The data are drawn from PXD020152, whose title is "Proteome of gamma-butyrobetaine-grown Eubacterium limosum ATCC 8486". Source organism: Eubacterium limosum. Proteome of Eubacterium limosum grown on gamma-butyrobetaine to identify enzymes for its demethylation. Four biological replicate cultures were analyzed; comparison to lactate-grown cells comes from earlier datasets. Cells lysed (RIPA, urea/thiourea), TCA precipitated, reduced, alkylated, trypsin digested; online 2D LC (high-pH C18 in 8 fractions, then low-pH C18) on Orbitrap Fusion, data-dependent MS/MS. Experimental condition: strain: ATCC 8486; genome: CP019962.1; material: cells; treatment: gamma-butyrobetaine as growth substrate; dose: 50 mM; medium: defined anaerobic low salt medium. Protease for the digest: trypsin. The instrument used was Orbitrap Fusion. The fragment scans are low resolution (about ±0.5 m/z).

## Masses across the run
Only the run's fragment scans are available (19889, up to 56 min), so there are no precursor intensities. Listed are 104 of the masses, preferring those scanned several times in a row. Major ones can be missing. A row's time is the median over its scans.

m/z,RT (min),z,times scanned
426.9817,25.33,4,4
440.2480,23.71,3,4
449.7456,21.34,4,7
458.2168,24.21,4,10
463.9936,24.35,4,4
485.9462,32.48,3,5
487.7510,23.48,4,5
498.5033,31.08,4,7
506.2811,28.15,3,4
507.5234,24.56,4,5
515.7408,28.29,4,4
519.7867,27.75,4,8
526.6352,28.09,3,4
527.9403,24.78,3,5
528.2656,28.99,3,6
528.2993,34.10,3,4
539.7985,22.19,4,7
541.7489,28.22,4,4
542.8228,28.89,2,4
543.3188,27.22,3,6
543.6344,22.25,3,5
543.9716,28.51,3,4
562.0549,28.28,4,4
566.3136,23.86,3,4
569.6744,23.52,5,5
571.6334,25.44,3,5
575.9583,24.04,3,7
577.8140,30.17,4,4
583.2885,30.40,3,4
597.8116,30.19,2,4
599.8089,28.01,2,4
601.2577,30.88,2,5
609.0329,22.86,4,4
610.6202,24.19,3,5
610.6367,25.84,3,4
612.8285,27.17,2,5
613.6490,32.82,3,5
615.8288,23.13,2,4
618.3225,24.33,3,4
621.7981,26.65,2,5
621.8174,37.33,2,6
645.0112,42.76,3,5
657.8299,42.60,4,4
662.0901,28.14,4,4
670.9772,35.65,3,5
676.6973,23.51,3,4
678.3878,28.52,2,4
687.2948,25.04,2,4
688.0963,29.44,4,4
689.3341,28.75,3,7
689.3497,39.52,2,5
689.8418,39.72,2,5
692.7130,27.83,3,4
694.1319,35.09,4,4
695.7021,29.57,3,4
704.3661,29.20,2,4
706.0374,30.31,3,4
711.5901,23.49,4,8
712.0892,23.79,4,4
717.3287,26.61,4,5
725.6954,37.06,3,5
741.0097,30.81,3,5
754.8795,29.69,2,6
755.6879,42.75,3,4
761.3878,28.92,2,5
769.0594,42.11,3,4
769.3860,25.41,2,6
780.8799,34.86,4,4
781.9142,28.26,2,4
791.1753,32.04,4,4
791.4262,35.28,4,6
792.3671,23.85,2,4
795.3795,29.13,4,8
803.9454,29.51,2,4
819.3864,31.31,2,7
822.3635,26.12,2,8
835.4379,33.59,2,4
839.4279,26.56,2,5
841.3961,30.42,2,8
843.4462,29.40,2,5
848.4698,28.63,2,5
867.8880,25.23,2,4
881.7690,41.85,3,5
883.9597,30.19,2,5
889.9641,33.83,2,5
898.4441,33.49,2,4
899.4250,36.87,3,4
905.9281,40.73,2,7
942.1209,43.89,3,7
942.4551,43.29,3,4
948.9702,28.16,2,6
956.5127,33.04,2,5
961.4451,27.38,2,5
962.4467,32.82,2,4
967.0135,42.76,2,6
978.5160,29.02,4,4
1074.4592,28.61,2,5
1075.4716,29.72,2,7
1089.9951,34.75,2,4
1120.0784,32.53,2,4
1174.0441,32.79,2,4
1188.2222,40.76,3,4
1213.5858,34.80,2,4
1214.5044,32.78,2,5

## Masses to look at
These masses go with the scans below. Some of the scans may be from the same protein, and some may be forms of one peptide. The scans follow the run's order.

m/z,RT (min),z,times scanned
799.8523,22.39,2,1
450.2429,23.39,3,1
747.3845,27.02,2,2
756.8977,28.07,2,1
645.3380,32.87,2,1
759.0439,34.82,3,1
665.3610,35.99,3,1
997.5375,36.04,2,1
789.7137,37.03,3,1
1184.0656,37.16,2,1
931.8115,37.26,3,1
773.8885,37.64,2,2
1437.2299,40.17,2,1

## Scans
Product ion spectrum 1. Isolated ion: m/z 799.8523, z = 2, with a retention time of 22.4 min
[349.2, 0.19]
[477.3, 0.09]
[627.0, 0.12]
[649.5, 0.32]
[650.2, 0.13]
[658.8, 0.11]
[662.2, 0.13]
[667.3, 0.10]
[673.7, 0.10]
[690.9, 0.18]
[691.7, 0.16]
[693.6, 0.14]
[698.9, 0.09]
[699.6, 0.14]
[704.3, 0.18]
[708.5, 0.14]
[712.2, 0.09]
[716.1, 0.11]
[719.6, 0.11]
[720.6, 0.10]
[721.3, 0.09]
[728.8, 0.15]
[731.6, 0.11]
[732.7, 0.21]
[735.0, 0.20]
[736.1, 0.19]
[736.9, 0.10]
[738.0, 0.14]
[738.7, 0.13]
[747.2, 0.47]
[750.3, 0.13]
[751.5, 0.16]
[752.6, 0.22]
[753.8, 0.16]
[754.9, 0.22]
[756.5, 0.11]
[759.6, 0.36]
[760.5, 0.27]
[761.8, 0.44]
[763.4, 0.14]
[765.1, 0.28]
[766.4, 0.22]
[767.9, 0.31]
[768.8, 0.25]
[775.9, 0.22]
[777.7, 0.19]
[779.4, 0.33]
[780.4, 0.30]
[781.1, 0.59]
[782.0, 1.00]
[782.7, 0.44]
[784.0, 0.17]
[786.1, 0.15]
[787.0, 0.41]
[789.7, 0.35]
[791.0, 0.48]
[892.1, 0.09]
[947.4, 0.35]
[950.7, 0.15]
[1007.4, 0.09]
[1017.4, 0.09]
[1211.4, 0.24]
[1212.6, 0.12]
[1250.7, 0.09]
Peptide call: no peptide assigned

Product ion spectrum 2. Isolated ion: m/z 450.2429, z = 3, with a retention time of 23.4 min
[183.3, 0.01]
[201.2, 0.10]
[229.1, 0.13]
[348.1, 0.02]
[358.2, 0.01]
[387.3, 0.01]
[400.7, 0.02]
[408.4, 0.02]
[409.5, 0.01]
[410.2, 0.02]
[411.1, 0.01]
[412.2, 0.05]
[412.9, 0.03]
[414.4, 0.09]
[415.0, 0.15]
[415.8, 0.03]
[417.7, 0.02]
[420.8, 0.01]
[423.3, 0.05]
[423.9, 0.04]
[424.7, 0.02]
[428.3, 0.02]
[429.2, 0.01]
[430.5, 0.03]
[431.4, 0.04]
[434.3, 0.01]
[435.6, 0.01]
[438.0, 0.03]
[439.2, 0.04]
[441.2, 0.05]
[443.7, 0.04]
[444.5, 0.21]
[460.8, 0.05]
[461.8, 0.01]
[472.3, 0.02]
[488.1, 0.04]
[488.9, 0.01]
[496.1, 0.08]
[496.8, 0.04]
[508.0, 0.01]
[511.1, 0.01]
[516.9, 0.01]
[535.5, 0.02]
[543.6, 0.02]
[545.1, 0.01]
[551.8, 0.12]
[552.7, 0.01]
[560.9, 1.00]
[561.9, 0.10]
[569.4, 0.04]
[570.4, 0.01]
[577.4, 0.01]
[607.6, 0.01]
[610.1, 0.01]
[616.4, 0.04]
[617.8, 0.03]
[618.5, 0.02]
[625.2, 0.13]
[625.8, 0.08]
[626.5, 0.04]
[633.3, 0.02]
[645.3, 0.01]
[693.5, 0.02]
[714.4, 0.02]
Peptide call: VEEAFKDQIAAK
Probability: 99%
Lower-ranked matches: none
Source protein: NADH-quinone oxidoreductase subunit NuoF (PTZ04_05915, A0ABT5ULK6)
Peak labels:
201.2,a2 or y2-NH3
229.1,b2
444.5,p-H2O+++
460.8,y8++
496.1,y9++
551.8,y10-H2O++
560.9,y10++
625.2,y11++

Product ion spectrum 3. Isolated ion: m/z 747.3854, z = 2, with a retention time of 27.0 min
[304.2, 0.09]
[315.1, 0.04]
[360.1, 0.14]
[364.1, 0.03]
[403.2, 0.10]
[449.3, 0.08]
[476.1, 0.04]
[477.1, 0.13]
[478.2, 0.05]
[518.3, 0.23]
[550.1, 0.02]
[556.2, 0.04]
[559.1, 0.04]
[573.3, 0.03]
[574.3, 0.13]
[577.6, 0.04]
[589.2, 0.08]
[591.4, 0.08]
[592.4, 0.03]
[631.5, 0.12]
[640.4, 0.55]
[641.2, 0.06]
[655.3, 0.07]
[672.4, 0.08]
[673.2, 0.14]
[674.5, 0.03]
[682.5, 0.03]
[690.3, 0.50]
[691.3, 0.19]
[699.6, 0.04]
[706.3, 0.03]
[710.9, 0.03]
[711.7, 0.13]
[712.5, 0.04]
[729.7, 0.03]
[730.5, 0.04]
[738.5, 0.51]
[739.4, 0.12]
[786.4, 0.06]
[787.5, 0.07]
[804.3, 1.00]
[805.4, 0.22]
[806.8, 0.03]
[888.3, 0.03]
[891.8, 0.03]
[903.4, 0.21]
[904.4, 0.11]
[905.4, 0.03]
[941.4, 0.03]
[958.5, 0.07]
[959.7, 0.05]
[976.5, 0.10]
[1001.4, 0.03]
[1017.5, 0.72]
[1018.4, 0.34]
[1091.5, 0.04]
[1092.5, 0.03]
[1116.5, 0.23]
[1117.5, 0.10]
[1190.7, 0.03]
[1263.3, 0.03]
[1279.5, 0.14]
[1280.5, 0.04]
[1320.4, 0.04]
Peptide call: ITYVNVNTADVER
Probability: 99%
Lower-ranked matches: none
Source protein: NADH-quinone oxidoreductase subunit NuoF (PTZ04_05915, A0ABT5ULK6)
Peak labels:
304.2,y2
360.1,b3-H2O
403.2,y3
449.3,a4
477.1,b4
478.2,b4 isotope
518.3,y4
573.3,b5-H2O
574.3,b5-NH3
589.2,y5
591.4,b5
592.4,b5 isotope
631.5,y11-H2O++
640.4,y11++
672.4,b6-H2O
673.2,y6-NH3 or b6-NH3
690.3,y6
691.3,y6 isotope
738.5,p-H2O++
804.3,y7
805.4,y7 isotope
903.4,y8
904.4,y8 isotope
958.5,b9-H2O
976.5,b9
1017.5,y9
1018.4,y9 isotope
1091.5,b10
1092.5,b10 isotope
1116.5,y10
1117.5,y10 isotope
1190.7,b11
1279.5,y11
1280.5,y11 isotope

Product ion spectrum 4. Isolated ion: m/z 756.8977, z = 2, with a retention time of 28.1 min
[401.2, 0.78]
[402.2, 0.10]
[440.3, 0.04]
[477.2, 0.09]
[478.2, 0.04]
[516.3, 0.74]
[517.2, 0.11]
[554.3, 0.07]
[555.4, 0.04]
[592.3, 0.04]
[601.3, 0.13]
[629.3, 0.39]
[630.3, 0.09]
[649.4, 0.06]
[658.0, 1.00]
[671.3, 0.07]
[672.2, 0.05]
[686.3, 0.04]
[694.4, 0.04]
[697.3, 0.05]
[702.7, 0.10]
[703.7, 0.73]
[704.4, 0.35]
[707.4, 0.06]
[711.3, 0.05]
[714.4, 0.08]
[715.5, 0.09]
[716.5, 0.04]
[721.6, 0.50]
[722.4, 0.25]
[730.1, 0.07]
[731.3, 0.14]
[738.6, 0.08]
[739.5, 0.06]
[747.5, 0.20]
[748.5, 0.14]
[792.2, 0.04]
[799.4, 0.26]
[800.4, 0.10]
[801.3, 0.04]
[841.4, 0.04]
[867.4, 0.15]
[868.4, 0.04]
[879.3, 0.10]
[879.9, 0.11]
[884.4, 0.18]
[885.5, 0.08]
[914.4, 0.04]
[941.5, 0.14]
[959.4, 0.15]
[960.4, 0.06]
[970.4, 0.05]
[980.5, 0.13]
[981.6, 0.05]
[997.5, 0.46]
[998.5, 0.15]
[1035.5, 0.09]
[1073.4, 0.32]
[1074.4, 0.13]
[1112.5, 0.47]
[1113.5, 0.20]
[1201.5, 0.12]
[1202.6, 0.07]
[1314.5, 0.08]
Peptide call: VVLQNC(cam)GIIDPER
Probability: 99%
Lower-ranked matches: none
Source protein: NADH-quinone oxidoreductase subunit NuoF (PTZ04_05915, A0ABT5ULK6)
Peak labels:
401.2,y3
402.2,y3 isotope
440.3,b4
516.3,y4
517.2,y4 isotope
554.3,b5
592.3,y10-H2O++
601.3,y10++
629.3,y5
630.3,y5 isotope
658.0,y11++
686.3,a6
697.3,b6-NH3
707.4,y12++
714.4,b6
799.4,y7
800.4,y7 isotope
867.4,b8-NH3
868.4,b8-NH3 isotope
884.4,b8
885.5,b8 isotope
941.5,y8-H2O
959.4,y8
960.4,y8 isotope
980.5,b9-NH3
981.6,b9-NH3 isotope
997.5,b9
998.5,b9 isotope
1073.4,y9
1074.4,y9 isotope
1112.5,b10
1113.5,b10 isotope
1201.5,y10
1202.6,y10 isotope
1314.5,y11

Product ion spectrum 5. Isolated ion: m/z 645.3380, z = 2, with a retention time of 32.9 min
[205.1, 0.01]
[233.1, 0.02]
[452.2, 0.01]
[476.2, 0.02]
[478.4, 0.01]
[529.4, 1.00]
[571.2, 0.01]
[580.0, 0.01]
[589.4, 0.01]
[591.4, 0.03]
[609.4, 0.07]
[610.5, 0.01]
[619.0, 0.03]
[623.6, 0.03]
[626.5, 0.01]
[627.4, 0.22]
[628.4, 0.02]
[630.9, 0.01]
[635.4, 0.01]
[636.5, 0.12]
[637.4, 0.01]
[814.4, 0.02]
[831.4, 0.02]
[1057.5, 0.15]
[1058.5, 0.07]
Peptide call: MTPEEIIETVK
Probability: 99%
Lower-ranked matches: none
Source protein: NADH-quinone oxidoreductase subunit NuoF (PTZ04_05915, A0ABT5ULK6)
Peak labels:
205.1,a2
233.1,b2
476.2,y4
529.4,y9++
636.5,p-H2O++
1057.5,y9
1058.5,y9 isotope

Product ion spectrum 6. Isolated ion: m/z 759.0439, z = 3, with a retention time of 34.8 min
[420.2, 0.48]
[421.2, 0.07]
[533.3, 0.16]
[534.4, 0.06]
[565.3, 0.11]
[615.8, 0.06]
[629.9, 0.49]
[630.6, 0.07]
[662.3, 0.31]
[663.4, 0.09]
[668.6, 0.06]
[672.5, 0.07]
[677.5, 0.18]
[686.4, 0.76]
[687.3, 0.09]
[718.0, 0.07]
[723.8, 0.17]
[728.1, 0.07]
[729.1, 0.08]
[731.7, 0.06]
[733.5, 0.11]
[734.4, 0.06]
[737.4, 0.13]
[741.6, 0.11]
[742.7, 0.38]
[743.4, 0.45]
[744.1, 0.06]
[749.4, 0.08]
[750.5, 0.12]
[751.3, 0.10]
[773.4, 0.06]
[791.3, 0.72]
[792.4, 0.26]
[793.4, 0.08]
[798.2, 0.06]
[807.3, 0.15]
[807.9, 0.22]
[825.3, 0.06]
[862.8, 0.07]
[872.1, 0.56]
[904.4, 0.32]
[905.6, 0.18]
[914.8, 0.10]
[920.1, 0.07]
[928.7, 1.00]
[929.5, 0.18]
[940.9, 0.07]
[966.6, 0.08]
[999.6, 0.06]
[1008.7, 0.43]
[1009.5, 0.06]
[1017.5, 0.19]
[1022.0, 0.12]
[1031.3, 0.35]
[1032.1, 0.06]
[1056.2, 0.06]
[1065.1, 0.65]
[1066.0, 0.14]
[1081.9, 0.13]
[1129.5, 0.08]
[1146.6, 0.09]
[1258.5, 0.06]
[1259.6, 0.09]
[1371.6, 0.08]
Peptide call: ITEGDGRDGDIELLEELC(cam)LK
Probability: 99%
Lower-ranked matches: none
Source protein: NADH-quinone oxidoreductase subunit NuoF (PTZ04_05915, A0ABT5ULK6)
Peak labels:
420.2,y3
421.2,y3 isotope
533.3,y4
534.4,y4 isotope
565.3,b11++
629.9,b12++
662.3,y5
663.4,y5 isotope
677.5,b13-H2O++
686.4,b13++
742.7,b14++
773.4,y6-H2O
791.3,y6
792.4,y6 isotope
807.3,b15++
862.8,b16-H2O++
872.1,b16++
904.4,y7
928.7,b17++
966.6,y17++
1008.7,b18++
1017.5,y8
1022.0,y18-H2O++
1031.3,y18++
1065.1,b19++
1081.9,y19++
1129.5,b11
1146.6,y9
1258.5,b12
1259.6,y10
1371.6,b13

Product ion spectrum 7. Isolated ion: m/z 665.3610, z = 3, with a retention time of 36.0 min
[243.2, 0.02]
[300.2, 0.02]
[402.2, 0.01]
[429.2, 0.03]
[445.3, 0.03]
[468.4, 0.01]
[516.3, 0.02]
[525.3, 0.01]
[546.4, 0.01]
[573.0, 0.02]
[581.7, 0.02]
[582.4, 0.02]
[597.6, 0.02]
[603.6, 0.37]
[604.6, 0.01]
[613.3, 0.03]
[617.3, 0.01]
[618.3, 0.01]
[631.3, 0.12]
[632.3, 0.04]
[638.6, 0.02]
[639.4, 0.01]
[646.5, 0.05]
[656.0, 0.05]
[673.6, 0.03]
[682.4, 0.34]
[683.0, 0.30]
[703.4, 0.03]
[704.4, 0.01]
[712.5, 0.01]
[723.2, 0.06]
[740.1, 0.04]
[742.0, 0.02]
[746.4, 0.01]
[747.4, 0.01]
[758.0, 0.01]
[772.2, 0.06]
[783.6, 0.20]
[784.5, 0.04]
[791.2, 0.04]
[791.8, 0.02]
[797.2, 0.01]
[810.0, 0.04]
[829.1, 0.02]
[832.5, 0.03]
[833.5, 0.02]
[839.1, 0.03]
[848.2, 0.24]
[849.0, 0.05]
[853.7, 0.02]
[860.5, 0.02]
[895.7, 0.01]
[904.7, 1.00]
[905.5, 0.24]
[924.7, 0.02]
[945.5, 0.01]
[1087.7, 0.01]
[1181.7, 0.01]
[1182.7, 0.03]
Peptide call: SVLESDPHALIEGMIIAAK
Probability: 99%
Lower-ranked matches: none
Source protein: NADH-quinone oxidoreductase subunit NuoF (PTZ04_05915, A0ABT5ULK6)
Peak labels:
300.2,b3
429.2,b4
581.7,b11++
603.6,y17+++
613.3,b6-H2O
631.3,b6
632.3,b6 isotope
646.5,y6
682.4,y13++
703.4,y7
704.4,y7 isotope
783.6,y15++
832.5,y8
833.5,y8 isotope
839.1,y16-H2O++
848.2,y16++
904.7,y17++

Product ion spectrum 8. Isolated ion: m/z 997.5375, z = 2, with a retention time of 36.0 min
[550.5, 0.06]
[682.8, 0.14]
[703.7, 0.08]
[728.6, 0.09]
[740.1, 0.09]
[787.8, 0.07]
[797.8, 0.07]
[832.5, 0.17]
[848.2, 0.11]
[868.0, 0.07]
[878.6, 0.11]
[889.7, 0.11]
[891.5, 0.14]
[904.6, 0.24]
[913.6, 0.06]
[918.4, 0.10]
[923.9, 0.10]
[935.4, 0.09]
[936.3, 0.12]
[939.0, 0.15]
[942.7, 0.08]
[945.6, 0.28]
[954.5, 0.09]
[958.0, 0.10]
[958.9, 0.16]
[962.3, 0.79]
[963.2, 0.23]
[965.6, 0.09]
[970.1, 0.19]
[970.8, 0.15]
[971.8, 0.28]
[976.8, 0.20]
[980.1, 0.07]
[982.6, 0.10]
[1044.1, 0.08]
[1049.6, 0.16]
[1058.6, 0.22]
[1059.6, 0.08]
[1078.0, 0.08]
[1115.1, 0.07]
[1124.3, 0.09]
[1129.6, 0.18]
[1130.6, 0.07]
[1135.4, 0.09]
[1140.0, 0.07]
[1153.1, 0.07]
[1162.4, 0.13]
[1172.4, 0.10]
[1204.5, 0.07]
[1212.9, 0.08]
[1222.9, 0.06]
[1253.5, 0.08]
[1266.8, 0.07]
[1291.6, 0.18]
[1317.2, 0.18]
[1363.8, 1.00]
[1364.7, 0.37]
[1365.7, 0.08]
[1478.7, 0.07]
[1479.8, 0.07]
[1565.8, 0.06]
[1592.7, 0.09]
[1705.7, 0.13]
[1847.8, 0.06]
The same neutral mass as scan 7, in a different charge state and at about the same time. Recurring here: scan 7's y8, y16++ and y17++.
Peptide call: SVLESDPHALIEGMIIAAK
Probability: 99%
Lower-ranked matches: none
Source protein: NADH-quinone oxidoreductase subunit NuoF (PTZ04_05915, A0ABT5ULK6)
Peak labels:
728.6,b7
740.1,y14++
832.5,y8
848.2,y16++
904.6,y17++
918.4,b9-H2O
936.3,b9
945.6,y9
1049.6,b10
1058.6,y10
1059.6,y10 isotope
1129.6,y11
1130.6,y11 isotope
1162.4,b11
1266.8,y12
1291.6,b12
1363.8,y13
1364.7,y13 isotope
1478.7,y14
1565.8,y15
1592.7,b15
1705.7,b16
1847.8,b18

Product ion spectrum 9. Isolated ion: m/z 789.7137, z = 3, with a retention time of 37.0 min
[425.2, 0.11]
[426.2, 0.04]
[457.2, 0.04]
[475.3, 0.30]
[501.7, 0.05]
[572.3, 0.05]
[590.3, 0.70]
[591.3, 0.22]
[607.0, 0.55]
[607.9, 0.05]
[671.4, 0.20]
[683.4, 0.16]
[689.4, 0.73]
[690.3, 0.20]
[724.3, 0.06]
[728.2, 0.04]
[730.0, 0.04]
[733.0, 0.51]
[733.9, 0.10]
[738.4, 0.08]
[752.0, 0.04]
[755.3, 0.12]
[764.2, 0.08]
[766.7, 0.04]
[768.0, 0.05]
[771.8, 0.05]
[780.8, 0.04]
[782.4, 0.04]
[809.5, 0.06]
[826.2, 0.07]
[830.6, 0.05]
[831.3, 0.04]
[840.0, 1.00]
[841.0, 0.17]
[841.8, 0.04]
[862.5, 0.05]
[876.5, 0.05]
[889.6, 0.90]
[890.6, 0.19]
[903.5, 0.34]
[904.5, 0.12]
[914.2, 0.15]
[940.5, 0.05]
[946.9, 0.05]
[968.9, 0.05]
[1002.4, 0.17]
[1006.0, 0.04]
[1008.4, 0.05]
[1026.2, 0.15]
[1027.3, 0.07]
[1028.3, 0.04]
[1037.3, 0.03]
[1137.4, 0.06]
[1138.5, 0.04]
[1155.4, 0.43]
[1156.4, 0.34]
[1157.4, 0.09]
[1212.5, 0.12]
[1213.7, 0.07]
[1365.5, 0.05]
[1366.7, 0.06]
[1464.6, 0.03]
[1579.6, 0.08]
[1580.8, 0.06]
Peptide call: TGC(cam)IGTC(cam)YLEPIVDVVDPSGSK
Probability: 99%
Lower-ranked matches: none
Source protein: NADH-quinone oxidoreductase subunit NuoF (PTZ04_05915, A0ABT5ULK6)
Peak labels:
475.3,y5
501.7,y10++
590.3,y6 or b6
607.0,y12++
671.4,y13++
683.4,b12++
689.4,y7
690.3,y7 isotope
733.0,b13++
809.5,y15++
840.0,b15++
889.6,y16++ or b16++
903.5,y9
904.5,y9 isotope
946.9,b17++
1002.4,y10
1008.4,b9-H2O
1026.2,b9
1027.3,b9 isotope
1137.4,b10-H2O
1138.5,b10-H2O isotope
1155.4,b10
1156.4,b10 isotope
1212.5,y12
1213.7,y12 isotope
1365.5,b12
1464.6,b13
1579.6,b14
1580.8,b14 isotope

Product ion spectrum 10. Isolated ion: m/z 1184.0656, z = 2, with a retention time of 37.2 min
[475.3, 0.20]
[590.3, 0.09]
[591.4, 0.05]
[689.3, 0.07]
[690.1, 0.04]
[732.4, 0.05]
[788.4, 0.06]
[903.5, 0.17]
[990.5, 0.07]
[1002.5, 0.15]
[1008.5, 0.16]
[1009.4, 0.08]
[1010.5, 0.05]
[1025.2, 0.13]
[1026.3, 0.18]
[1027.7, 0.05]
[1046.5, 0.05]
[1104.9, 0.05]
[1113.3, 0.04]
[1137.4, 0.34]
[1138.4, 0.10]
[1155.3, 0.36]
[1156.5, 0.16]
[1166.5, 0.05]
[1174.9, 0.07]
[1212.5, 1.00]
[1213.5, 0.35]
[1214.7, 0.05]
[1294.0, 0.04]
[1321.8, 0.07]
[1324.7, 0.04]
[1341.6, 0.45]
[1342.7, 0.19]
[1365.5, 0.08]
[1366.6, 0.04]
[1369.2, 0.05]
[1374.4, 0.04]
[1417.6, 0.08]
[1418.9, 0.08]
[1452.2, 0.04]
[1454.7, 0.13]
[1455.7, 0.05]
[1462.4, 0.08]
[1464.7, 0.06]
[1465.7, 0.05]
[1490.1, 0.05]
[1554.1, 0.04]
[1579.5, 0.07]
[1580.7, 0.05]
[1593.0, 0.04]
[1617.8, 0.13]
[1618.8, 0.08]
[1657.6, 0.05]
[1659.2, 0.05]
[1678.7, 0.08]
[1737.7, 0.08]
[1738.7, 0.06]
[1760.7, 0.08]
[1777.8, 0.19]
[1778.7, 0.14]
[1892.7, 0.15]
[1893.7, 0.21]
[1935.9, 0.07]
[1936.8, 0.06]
The same neutral mass as scan 9, in a different charge state and at about the same time. Shared peaks include that scan's b12, b13, b14, y5, y7, y9, y10 and y12.
Peptide call: TGC(cam)IGTC(cam)YLEPIVDVVDPSGSK
Probability: 99%
Lower-ranked matches: none
Source protein: NADH-quinone oxidoreductase subunit NuoF (PTZ04_05915, A0ABT5ULK6)
Peak labels:
475.3,y5
590.3,y6 or b6
689.3,y7
732.4,b7-H2O
788.4,y8
903.5,y9
1002.5,y10
1008.5,b9-H2O
1009.4,b9-H2O isotope
1025.2,y19++
1026.3,b9
1104.9,y20++
1137.4,b10-H2O
1138.4,b10-H2O isotope
1155.3,b10
1156.5,b10 isotope
1212.5,y12
1213.5,y12 isotope
1324.7,y13-NH3
1341.6,y13
1342.7,y13 isotope
1365.5,b12
1366.6,b12 isotope
1454.7,y14
1455.7,y14 isotope
1464.7,b13
1465.7,b13 isotope
1579.5,b14
1580.7,b14 isotope
1617.8,y15
1618.8,y15 isotope
1678.7,b15
1777.8,y16 or b16
1892.7,b17
1893.7,b17 isotope
1935.9,y18
1936.8,y18 isotope

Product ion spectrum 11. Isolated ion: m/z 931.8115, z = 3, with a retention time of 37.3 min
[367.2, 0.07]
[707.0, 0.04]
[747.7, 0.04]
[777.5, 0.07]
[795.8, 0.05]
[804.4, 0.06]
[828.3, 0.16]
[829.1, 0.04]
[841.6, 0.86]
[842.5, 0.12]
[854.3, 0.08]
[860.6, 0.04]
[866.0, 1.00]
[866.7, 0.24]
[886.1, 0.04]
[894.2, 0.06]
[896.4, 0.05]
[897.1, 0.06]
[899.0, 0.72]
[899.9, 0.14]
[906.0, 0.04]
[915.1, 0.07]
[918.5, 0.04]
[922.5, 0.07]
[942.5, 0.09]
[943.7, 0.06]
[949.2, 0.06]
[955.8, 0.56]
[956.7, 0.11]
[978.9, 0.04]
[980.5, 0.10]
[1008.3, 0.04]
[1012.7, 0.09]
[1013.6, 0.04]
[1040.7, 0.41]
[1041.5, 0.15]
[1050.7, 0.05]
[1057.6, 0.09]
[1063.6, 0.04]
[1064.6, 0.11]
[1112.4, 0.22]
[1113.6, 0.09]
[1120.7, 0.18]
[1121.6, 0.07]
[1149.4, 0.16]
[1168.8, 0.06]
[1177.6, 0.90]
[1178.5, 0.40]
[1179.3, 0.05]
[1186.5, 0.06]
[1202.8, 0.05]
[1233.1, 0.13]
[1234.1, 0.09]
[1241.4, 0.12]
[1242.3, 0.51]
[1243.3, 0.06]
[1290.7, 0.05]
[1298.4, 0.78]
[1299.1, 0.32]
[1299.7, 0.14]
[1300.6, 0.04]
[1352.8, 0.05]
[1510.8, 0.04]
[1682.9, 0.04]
Relative to scan 4, the neutral mass is about 1280.63 Da heavier. The peaks in common include that scan's b10. Shifted by that mass, divided by the ion's charge: that scan's y10++ to 1241.4 (y21++ here), y11++ to 1298.4 (y22++ here).
Peptide call: VVLQNC(cam)GIIDPERIEDYLAVEGYK
Probability: 99%
Lower-ranked matches: none
Source protein: NADH-quinone oxidoreductase subunit NuoF (PTZ04_05915, A0ABT5ULK6)
Peak labels:
367.2,y3
804.4,b14++
828.3,y21+++
841.6,y14++
866.0,y22+++
899.0,y15++ or y23+++
942.5,y8
943.7,y8 isotope
955.8,y16++
980.5,b9-NH3
1008.3,b17++
1040.7,y18++
1057.6,y9
1064.6,b18++
1112.4,b10
1113.6,b10 isotope
1120.7,y19++
1149.4,b20++
1177.6,y20++
1186.5,y10
1233.1,y21-NH3++ or y21-H2O++
1241.4,y21++
1298.4,y22++
1299.7,y11
1300.6,y11 isotope

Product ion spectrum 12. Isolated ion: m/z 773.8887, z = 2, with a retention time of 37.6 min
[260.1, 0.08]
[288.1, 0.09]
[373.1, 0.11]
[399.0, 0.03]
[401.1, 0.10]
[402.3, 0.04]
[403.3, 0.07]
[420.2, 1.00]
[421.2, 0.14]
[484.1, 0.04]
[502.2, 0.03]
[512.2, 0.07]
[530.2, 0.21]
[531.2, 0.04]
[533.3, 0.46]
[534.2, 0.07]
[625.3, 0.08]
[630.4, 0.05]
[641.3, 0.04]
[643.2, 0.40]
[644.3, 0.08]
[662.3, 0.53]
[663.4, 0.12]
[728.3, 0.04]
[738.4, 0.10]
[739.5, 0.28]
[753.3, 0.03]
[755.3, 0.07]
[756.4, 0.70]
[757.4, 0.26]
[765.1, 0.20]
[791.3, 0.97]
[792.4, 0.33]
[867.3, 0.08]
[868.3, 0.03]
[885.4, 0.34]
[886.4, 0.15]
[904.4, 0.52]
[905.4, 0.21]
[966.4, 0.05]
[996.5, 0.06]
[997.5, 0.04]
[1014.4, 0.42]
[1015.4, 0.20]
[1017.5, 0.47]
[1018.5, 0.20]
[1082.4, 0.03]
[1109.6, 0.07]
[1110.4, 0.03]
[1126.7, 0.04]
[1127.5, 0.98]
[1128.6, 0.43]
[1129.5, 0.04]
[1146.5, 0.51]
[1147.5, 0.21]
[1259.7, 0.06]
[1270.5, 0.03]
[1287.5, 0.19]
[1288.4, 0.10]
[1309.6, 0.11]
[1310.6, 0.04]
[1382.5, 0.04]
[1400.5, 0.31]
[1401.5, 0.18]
Compared with scan 6, this peptide measures about 728.35 Da lighter. Recurring here: scan 6's y3, y4, y5, y6, y7, y8, y9 and y10. Shifted by that mass: that scan's b11 to 401.1 (b4 here), b12 to 530.2 (b5 here), b13 to 643.2 (b6 here).
Peptide call: DGDIELLEELC(cam)LK
Probability: 99%
Lower-ranked matches: none
Source protein: NADH-quinone oxidoreductase subunit NuoF (PTZ04_05915, A0ABT5ULK6)
Peak labels:
260.1,y2
288.1,b3
373.1,a4
401.1,b4
403.3,y3-NH3
420.2,y3
421.2,y3 isotope
502.2,a5
512.2,b5-H2O
530.2,b5
531.2,b5 isotope
533.3,y4
534.2,y4 isotope
625.3,b6-H2O
630.4,y10++
643.2,b6
662.3,y5
663.4,y5 isotope
728.3,a7
738.4,b7-H2O
756.4,b7
757.4,b7 isotope
765.1,p-H2O++
791.3,y6
792.4,y6 isotope
867.3,b8-H2O
868.3,b8-H2O isotope
885.4,b8
886.4,b8 isotope
904.4,y7
905.4,y7 isotope
996.5,b9-H2O
997.5,b9-H2O isotope
1014.4,b9
1015.4,b9 isotope
1017.5,y8
1018.5,y8 isotope
1109.6,b10-H2O
1110.4,b10-H2O isotope
1127.5,b10
1128.6,b10 isotope
1146.5,y9
1147.5,y9 isotope
1259.7,y10
1270.5,b11-NH3
1287.5,b11
1288.4,b11 isotope
1382.5,b12-H2O
1400.5,b12
1401.5,b12 isotope

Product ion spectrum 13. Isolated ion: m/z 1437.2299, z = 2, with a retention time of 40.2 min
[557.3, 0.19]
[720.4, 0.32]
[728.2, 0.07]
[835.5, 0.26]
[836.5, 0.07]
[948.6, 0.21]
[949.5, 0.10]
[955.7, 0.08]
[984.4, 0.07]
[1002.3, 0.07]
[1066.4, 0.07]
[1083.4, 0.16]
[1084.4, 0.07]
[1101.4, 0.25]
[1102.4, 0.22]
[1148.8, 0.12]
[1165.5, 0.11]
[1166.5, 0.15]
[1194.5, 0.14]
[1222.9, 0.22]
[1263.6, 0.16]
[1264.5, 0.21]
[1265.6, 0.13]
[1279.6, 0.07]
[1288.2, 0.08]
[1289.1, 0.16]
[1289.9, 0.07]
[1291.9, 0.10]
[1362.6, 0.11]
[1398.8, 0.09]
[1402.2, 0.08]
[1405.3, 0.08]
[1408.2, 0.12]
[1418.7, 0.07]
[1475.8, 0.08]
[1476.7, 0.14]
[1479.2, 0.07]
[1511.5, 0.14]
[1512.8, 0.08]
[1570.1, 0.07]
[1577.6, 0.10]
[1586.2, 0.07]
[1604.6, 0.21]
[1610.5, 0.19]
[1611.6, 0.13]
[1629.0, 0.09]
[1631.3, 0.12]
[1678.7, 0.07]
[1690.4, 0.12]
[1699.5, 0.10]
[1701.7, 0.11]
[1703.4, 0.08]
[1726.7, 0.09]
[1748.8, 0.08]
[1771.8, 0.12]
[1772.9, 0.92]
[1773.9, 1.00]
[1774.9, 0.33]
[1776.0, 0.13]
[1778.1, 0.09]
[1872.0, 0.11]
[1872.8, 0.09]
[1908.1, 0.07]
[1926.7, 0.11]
Peptide call: AVQMGGPSGGC(cam)VPAELVDTVIDYPSIIK
Probability: 99%
Lower-ranked matches: none
Source protein: NADH-quinone oxidoreductase subunit NuoF (PTZ04_05915, A0ABT5ULK6)
Peak labels:
557.3,y5
720.4,y6
728.2,b8
835.5,y7
836.5,y7 isotope
948.6,y8
949.5,y8 isotope
984.4,b11-H2O
1002.3,b11
1083.4,b12-H2O
1101.4,b12
1102.4,b12 isotope
1148.8,y10
1222.9,y24++
1263.6,y11
1288.2,y25++
1362.6,y12
1475.8,y13
1511.5,b16
1604.6,y14
1610.5,b17
1611.6,b17 isotope
1772.9,y16
1773.9,y16 isotope
1872.0,y17
1872.8,y17 isotope
1908.1,b20-H2O

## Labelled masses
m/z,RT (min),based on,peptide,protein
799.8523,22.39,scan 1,no label,-
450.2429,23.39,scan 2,VEEAFKDQIAAK,NADH-quinone oxidoreductase subunit NuoF (A0ABT5ULK6)
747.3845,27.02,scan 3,ITYVNVNTADVER,NADH-quinone oxidoreductase subunit NuoF (A0ABT5ULK6)
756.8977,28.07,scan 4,VVLQNC(cam)GIIDPER,NADH-quinone oxidoreductase subunit NuoF (A0ABT5ULK6)
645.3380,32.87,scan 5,MTPEEIIETVK,NADH-quinone oxidoreductase subunit NuoF (A0ABT5ULK6)
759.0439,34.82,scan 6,ITEGDGRDGDIELLEELC(cam)LK,NADH-quinone oxidoreductase subunit NuoF (A0ABT5ULK6)
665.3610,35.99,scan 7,SVLESDPHALIEGMIIAAK,NADH-quinone oxidoreductase subunit NuoF (A0ABT5ULK6)
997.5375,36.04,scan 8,SVLESDPHALIEGMIIAAK,NADH-quinone oxidoreductase subunit NuoF (A0ABT5ULK6)
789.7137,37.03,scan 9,TGC(cam)IGTC(cam)YLEPIVDVVDPSGSK,NADH-quinone oxidoreductase subunit NuoF (A0ABT5ULK6)
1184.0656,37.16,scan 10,TGC(cam)IGTC(cam)YLEPIVDVVDPSGSK,NADH-quinone oxidoreductase subunit NuoF (A0ABT5ULK6)
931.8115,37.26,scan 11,VVLQNC(cam)GIIDPERIEDYLAVEGYK,NADH-quinone oxidoreductase subunit NuoF (A0ABT5ULK6)
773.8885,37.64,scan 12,DGDIELLEELC(cam)LK,NADH-quinone oxidoreductase subunit NuoF (A0ABT5ULK6)
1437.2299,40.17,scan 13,AVQMGGPSGGC(cam)VPAELVDTVIDYPSIIK,NADH-quinone oxidoreductase subunit NuoF (A0ABT5ULK6)

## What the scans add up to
- Scans 2, 3, 4, 5, 6, 7, 8, 9, 10, 11, 12 and 13: 10 peptides of NADH-quinone oxidoreductase subunit NuoF (PTZ04_05915, A0ABT5ULK6). These scans cover residues 22-33, 42-76, 107-130, 139-149, 196-214, 382-409 and 464-483 of its 586 residues.